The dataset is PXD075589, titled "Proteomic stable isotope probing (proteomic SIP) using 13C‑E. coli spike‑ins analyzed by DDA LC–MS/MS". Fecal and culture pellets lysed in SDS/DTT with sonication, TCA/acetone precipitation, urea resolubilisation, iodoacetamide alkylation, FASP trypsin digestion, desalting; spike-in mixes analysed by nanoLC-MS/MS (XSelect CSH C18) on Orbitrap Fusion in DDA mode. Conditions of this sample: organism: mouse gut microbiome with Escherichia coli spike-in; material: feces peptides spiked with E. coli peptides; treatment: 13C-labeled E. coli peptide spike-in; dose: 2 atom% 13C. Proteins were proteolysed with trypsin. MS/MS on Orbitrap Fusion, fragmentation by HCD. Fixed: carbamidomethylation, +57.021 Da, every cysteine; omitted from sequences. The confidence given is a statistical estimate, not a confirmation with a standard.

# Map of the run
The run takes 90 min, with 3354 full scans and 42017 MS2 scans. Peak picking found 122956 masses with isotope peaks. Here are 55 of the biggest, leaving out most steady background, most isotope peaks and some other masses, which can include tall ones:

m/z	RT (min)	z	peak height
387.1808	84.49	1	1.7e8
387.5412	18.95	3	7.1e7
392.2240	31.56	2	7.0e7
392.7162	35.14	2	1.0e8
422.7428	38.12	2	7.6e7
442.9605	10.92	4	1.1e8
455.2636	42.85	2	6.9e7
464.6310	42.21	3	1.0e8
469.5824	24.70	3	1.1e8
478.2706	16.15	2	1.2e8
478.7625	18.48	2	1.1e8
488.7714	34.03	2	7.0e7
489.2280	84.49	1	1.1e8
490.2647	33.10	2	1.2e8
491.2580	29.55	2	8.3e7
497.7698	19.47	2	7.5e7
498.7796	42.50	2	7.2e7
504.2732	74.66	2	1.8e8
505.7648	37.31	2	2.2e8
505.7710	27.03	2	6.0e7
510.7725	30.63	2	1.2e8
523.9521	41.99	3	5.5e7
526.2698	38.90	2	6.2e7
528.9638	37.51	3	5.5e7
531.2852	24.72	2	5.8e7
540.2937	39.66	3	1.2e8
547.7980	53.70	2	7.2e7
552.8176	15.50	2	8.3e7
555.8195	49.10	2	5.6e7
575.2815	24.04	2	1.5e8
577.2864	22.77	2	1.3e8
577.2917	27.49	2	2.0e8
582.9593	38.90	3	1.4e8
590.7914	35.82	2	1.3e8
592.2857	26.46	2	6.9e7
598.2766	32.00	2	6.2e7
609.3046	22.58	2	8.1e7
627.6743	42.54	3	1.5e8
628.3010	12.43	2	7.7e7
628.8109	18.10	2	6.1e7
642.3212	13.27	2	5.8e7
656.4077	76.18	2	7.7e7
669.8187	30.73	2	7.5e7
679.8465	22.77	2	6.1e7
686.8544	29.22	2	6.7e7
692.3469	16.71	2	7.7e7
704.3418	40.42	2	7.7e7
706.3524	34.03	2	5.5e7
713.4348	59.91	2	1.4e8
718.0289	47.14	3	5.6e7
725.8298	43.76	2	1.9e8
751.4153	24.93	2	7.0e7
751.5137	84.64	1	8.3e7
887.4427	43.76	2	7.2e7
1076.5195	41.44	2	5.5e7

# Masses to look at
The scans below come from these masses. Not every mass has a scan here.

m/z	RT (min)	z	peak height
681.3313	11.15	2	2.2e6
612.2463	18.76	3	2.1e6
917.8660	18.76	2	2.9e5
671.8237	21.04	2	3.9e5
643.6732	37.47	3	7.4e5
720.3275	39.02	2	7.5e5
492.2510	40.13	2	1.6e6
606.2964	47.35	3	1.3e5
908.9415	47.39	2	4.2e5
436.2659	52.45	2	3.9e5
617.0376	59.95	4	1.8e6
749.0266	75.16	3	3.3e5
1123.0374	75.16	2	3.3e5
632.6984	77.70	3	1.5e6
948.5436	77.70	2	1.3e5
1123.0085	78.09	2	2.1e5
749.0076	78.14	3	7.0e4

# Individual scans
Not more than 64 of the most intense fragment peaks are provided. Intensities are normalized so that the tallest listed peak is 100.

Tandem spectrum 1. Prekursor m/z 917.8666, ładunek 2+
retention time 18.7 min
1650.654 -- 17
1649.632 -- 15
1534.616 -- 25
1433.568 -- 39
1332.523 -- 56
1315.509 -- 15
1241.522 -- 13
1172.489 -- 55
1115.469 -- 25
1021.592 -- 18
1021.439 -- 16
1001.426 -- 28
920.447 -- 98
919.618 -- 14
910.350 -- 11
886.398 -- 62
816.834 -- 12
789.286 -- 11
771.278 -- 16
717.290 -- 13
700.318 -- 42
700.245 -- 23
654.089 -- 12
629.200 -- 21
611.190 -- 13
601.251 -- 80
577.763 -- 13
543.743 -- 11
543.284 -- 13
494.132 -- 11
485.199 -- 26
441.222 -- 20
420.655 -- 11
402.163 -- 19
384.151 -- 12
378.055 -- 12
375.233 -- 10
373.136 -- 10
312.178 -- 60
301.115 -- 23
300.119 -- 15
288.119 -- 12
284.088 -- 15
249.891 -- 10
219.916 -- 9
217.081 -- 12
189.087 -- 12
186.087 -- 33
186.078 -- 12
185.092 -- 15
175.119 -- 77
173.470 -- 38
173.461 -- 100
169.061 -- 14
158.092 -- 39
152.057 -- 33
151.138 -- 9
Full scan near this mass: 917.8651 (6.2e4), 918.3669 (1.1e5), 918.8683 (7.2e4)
Fragment assignments: y1 175.119, y2 312.178, y3 441.222, y4 601.251, y5 700.318, y6 886.398, y7 1001.426, y8 1115.469, y9 1172.489, y10 1332.523, y11 1433.568, y11++ 717.290, y12 1534.616, y13 1649.632, b2 186.087, b3 301.115, b4 402.163, b2-NH3 169.061, b3-NH3 284.088, b4-H2O 384.151, b5-H2O 485.199, a2 158.092, int(DT-CO) 189.087, int(DT) 217.081, int(ADT) 288.119
Call: NADTTCGNDWVCEHR (99%)

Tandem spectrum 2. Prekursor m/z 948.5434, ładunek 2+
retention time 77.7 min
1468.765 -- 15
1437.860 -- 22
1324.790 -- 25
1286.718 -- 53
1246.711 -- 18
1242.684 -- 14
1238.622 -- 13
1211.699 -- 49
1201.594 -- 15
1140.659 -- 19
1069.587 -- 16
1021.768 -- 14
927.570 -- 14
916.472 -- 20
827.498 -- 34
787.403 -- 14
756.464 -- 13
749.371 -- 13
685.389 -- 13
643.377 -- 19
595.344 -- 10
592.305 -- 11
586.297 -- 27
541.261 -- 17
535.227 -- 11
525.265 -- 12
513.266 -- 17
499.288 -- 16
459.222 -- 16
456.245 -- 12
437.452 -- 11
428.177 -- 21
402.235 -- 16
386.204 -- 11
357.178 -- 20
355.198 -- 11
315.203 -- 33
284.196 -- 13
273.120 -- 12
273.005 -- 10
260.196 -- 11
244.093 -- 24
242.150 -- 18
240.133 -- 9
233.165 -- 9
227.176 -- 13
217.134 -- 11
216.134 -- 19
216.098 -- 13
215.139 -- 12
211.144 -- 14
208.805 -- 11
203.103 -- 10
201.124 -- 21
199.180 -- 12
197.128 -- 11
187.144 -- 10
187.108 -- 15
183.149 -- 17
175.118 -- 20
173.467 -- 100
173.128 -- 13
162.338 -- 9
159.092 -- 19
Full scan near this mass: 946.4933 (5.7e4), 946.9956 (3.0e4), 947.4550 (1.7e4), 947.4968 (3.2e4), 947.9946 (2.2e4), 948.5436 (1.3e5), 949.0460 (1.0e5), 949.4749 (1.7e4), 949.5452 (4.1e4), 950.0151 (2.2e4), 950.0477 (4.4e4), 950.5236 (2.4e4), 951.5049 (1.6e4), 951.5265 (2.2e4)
Fragment assignments: y3 315.203, y4 402.235, y6 643.377, y7 756.464, y8 827.498, y11 1140.659, y12 1211.699, y13 1324.790, y14 1437.860, b2 216.134, b4 459.222, b6 685.389, b10 1069.587, y2-NH3 201.124, y5-NH3 513.266, int(VAL) 284.196, int(NEL) 357.178
Call: SKNELIADVVALLQSPAK (98%)

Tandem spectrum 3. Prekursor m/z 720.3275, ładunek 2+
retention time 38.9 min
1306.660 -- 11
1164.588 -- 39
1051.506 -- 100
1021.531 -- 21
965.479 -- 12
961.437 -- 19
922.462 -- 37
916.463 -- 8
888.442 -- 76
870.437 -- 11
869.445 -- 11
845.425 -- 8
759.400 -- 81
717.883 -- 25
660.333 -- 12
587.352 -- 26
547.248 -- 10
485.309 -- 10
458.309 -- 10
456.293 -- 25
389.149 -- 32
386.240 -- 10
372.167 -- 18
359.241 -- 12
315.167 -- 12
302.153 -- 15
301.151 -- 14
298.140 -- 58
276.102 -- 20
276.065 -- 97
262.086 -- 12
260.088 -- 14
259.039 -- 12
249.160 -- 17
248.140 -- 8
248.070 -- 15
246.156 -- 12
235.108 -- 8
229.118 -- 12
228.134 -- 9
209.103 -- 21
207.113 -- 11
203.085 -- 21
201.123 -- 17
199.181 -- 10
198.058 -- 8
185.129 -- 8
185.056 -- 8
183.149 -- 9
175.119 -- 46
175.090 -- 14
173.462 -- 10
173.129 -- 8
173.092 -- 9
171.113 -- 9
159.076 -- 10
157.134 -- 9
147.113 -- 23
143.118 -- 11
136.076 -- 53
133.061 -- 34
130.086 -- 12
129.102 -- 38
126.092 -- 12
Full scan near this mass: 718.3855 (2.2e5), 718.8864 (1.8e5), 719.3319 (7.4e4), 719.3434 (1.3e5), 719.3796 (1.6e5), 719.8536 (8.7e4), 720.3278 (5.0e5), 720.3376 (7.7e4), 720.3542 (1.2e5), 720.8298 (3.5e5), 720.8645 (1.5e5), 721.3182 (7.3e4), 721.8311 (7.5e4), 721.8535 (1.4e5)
Fragment assignments: y1 175.119, y2 246.156, y3 359.241, y4 458.309, y5 587.352, y7 759.400, y8 888.442, y9 1051.506, y10 1164.588, b2 276.065, b3 389.149, y8-H2O 870.437, a2 248.070, int(IA-CO) 157.134, int(IA) 185.129, int(EV-CO) 201.123, int(EV) 229.118, imm(Y) 136.076
Call: DCLYEGDEVIAR (99%)

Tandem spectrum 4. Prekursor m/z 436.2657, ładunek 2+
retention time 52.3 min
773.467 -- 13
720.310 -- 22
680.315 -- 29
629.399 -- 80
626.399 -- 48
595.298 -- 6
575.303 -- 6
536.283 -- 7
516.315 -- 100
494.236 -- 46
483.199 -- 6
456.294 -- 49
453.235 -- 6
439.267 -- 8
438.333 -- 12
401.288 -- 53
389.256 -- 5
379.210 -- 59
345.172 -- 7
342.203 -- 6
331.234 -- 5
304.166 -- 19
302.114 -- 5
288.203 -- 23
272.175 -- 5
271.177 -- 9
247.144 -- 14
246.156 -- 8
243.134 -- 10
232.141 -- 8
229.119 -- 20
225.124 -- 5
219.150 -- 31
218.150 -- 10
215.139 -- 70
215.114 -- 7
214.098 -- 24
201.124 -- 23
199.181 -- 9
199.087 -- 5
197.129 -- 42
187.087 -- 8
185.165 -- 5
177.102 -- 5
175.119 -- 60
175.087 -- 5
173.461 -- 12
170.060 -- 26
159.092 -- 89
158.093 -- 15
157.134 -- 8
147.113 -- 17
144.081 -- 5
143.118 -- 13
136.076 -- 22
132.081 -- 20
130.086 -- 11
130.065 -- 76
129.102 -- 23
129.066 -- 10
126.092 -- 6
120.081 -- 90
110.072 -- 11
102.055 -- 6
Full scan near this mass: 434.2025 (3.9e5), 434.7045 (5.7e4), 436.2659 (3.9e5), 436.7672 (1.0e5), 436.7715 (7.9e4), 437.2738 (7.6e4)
Fragment assignments: none made
Call: unknown

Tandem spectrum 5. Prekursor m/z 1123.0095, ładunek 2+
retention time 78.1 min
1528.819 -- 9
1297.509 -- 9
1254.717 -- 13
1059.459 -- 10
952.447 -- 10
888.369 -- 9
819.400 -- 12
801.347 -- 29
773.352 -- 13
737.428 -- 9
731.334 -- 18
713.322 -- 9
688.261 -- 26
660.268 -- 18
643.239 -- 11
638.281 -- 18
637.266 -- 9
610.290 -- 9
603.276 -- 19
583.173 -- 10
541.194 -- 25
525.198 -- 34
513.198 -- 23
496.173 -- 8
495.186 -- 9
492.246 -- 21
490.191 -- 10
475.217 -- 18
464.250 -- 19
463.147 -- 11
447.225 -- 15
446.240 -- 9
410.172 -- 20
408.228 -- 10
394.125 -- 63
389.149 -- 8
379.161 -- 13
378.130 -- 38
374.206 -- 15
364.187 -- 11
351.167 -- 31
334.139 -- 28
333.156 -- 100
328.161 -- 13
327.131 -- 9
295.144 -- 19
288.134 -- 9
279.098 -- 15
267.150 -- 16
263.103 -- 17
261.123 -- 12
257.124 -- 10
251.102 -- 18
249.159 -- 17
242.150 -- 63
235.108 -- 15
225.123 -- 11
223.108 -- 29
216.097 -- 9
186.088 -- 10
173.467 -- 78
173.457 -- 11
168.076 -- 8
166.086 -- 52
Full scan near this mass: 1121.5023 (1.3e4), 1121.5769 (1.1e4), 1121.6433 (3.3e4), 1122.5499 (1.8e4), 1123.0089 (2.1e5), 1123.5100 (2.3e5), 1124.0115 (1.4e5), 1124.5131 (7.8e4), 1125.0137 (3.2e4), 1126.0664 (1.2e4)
Fragment assignments: y1 166.086, y2 223.108, y3 351.167, y4 464.250, b2 279.098, b3 394.125, b4 541.194, b5 688.261, b6 801.347, b7 888.369, y3-H2O 333.156, y3-NH3 334.139, y4-H2O 446.240, y4-NH3 447.225, y5-NH3 610.290, y8-H2O 952.447, a2 251.102, a4 513.198, a5 660.268, a6 773.352, int(QAQ) 328.161, int(SYL) 364.187, int(DDF) 378.130, int(QSY) 379.161, int(FFL) 408.228, int(DFF) 410.172, int(QSYL) 492.246, int(DDFF) 525.198
Call: YDDFFLSSTQAQQSYLQGF (99%)

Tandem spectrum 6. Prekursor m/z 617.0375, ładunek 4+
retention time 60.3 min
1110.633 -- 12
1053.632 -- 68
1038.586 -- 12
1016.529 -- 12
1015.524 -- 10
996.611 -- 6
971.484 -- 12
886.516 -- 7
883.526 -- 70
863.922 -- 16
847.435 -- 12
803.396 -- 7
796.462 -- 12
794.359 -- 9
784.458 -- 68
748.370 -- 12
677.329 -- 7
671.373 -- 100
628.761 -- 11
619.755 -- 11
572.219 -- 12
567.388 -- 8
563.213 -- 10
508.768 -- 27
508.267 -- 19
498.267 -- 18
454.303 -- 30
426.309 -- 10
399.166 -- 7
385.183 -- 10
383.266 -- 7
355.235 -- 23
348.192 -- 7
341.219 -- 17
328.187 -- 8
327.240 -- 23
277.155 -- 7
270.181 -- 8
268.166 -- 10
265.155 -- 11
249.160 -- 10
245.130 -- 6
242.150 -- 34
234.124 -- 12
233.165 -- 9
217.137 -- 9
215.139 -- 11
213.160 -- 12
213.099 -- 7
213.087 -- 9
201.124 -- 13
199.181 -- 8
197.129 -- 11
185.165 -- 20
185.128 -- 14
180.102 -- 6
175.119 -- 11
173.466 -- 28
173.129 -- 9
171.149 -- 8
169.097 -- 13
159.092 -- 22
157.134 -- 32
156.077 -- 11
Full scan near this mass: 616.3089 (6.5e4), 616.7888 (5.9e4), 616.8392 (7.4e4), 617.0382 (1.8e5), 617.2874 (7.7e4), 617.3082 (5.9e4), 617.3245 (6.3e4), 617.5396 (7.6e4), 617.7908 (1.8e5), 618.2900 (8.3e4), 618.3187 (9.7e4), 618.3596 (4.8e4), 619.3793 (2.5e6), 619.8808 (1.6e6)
Fragment assignments: none made
Call: not identified

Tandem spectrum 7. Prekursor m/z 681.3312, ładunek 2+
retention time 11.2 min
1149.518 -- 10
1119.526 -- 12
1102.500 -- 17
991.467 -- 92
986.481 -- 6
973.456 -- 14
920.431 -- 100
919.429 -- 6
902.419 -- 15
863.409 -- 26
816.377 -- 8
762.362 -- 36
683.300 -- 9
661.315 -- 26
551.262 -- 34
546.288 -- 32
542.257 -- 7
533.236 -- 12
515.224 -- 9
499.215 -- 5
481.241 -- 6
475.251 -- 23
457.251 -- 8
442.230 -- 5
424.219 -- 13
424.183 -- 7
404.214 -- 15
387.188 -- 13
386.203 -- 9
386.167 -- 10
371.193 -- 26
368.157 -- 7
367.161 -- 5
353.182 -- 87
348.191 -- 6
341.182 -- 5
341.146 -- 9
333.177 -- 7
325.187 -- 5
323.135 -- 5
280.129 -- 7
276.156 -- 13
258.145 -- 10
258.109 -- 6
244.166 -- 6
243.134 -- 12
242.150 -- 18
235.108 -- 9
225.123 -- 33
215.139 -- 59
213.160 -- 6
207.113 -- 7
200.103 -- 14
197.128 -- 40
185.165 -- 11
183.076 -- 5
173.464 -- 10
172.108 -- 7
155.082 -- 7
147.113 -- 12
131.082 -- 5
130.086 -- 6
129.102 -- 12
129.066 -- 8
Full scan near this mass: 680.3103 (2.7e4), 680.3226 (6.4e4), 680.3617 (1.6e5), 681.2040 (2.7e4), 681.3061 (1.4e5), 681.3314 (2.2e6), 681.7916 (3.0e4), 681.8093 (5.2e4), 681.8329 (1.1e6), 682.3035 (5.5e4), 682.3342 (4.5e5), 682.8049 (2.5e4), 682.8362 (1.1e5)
Fragment assignments: y1 147.113, y2 276.156, y3 404.214, y4 475.251, y5 546.288, y6 661.315, y7 762.362, y8 863.409, y9 920.431, y10 991.467, y11 1119.526, b2 243.134, b3 371.193, b4 442.230, b8 816.377, y1-H2O 129.102, y1-NH3 130.086, y2-H2O 258.145, y3-H2O 386.203, y3-NH3 387.188, y9-H2O 902.419, y10-H2O 973.456, y11-NH3 1102.500, y11-H2O++ 551.262, b2-H2O 225.123, b3-H2O 353.182, b4-H2O 424.219, b5-H2O 481.241, a2 215.139, int(AG) 129.066, int(QA-CO) 172.108, int(QA) 200.103, int(LQ) 242.150, int(QE) 258.109, int(DAAQ) 386.167
Call: ELQAGTTDAAQEK (99%)

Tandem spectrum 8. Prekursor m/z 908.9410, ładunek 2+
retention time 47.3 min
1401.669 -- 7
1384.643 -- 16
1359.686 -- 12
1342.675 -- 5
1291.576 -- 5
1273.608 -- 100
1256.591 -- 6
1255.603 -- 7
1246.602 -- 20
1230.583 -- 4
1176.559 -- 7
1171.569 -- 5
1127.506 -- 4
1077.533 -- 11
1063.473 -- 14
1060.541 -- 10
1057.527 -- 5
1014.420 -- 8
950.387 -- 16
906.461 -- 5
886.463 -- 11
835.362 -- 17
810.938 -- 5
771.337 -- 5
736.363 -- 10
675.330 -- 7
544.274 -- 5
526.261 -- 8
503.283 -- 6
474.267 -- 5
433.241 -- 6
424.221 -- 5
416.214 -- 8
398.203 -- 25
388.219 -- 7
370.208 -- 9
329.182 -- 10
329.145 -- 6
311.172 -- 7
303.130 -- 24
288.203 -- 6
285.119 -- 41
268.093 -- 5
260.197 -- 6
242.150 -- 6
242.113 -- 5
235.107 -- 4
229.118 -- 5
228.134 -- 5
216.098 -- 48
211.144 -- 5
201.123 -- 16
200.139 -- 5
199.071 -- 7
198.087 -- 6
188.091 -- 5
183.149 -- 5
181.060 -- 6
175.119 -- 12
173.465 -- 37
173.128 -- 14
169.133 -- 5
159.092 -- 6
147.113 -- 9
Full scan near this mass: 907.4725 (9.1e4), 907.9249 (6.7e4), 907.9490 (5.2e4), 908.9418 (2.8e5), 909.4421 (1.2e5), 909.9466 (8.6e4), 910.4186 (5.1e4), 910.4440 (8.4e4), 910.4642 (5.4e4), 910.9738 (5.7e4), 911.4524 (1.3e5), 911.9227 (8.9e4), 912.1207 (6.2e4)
Fragment assignments: y1 147.113, y2 260.197, y4 503.283, y6 675.330, y7 835.362, y8 950.387, y9 1063.473, y10 1176.559, y11 1273.608, y12 1401.669, b2 216.098, b3 303.130, b4 416.214, b5 544.274, y11-H2O 1255.603, y11-NH3 1256.591, y12-NH3 1384.643, b2-H2O 198.087, b2-NH3 199.071, b3-H2O 285.119, b4-H2O 398.203, b5-H2O 526.261, a4 388.219, int(SL-CO) 173.128, int(PL-CO) 183.149, int(SL) 201.123, int(PL) 211.144, int(LD) 229.118, int(LQ) 242.150, int(QSL-H2O) 311.172, int(QSL) 329.182
Call: SQSLQPLLDCGDNEIK (99%)

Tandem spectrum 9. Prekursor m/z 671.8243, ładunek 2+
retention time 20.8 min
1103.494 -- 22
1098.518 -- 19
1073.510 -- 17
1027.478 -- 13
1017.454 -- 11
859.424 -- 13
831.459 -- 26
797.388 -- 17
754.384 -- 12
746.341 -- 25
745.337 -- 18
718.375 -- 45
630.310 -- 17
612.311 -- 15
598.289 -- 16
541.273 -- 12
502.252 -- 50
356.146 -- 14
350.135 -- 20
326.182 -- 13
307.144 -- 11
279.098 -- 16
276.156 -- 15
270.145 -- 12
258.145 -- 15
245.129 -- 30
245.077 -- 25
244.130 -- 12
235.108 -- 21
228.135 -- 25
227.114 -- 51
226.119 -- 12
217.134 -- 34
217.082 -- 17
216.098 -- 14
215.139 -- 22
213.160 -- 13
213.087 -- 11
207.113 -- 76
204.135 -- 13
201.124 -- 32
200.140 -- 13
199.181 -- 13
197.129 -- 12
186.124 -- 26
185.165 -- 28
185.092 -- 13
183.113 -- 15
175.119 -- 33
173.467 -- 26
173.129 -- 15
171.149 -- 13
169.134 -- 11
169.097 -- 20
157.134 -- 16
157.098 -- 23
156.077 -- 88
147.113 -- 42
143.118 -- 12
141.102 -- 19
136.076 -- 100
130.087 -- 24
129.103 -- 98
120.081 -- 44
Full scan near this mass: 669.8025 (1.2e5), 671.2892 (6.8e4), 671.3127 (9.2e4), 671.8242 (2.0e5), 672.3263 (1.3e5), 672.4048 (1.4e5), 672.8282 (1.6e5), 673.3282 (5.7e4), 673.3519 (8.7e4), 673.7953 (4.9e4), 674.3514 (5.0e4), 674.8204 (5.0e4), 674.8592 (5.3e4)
Fragment assignments: y1 156.077, y2 227.114, y3 326.182, y5 541.273, y6 612.311, y8 797.388, y10 1027.478, y11 1098.518, y12++ 598.289, b2 245.129, b10 1017.454, a2 217.134, int(PAT) 270.145, imm(F) 120.081
Call: FPATENAANTVAH (99%)

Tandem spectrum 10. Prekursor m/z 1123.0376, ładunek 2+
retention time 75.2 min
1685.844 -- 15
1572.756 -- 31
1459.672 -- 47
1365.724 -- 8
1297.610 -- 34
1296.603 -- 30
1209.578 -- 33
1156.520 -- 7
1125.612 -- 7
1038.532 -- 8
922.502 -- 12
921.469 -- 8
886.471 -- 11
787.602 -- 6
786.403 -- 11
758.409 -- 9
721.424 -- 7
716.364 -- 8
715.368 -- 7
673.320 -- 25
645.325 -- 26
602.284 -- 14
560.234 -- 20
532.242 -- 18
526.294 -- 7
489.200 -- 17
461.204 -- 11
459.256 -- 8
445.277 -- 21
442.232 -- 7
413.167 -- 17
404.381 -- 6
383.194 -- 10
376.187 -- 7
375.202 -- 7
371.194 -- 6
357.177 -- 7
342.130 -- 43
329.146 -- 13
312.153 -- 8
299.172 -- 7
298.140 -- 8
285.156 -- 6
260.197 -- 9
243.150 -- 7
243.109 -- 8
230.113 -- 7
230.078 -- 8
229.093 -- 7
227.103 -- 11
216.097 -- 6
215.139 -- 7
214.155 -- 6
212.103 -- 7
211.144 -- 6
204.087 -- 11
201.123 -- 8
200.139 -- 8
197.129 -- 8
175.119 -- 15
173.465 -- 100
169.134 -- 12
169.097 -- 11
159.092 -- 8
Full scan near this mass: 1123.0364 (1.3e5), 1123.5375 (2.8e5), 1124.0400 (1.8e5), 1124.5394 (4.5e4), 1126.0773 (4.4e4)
Fragment assignments: y2 260.197, y4 445.277, y6 721.424, y8 922.502, y11 1209.578, y12 1296.603, y13 1459.672, y14 1572.756, y15 1685.844, b2 169.097, b3 298.140, b4 413.167, b5 560.234, b6 673.320, b7 786.403, a5 532.242, a6 645.325, a7 758.409, int(LNA) 299.172, int(PED) 342.130, int(DFL) 376.187, int(PEDF) 489.200, int(PEDFL) 602.284, int(PEDFLL) 715.368, y12 M+1 1297.610
Call: APEDFLLYSGDDSNYLNALK (99%)

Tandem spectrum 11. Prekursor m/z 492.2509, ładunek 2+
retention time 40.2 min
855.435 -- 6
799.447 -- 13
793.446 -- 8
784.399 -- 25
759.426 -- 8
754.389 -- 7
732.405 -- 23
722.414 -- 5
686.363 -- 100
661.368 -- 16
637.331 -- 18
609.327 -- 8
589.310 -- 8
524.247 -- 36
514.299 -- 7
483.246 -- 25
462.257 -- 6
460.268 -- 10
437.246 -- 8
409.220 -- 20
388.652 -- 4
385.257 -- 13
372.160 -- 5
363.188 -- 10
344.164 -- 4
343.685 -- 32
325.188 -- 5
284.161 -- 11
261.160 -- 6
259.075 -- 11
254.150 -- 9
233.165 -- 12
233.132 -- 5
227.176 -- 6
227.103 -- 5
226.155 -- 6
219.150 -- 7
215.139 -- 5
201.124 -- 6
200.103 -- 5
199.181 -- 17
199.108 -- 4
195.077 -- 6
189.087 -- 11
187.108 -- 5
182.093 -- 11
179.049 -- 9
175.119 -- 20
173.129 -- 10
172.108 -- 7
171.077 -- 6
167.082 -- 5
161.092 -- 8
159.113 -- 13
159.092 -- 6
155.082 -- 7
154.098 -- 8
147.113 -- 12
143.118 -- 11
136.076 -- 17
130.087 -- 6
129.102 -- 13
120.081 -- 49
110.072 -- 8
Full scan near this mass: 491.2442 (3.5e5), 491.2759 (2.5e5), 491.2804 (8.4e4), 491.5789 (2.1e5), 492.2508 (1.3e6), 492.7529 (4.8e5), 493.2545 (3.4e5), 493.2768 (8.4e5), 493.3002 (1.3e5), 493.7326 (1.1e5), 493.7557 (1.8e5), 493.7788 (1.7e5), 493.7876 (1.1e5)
Fragment assignments: y1 175.119, y3 409.220, y4 524.247, y5 637.331, y6 784.399, y7 855.435, b2 200.103, b2-H2O 182.093, a2 172.108, p-H2O++ 483.246, imm(F) 120.081
Call: QAFIDSFR (90%) or QAFIDAYR (5%)
More than one peptide fits the precursor and some of the fragments.

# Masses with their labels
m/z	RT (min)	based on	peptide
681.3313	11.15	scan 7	ELQAGTTDAAQEK
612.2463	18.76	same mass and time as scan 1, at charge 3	NADTTCGNDWVCEHR
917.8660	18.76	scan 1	NADTTCGNDWVCEHR
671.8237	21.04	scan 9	FPATENAANTVAH
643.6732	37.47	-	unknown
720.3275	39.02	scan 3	DCLYEGDEVIAR
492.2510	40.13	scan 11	QAFIDSFR
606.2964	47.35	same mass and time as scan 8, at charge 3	SQSLQPLLDCGDNEIK
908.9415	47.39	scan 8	SQSLQPLLDCGDNEIK
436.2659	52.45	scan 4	unknown
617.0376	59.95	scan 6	unknown
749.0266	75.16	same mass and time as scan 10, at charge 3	APEDFLLYSGDDSNYLNALK
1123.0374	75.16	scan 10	APEDFLLYSGDDSNYLNALK
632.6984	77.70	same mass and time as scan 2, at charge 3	SKNELIADVVALLQSPAK
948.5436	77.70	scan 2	SKNELIADVVALLQSPAK
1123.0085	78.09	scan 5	YDDFFLSSTQAQQSYLQGF
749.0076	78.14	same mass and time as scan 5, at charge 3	YDDFFLSSTQAQQSYLQGF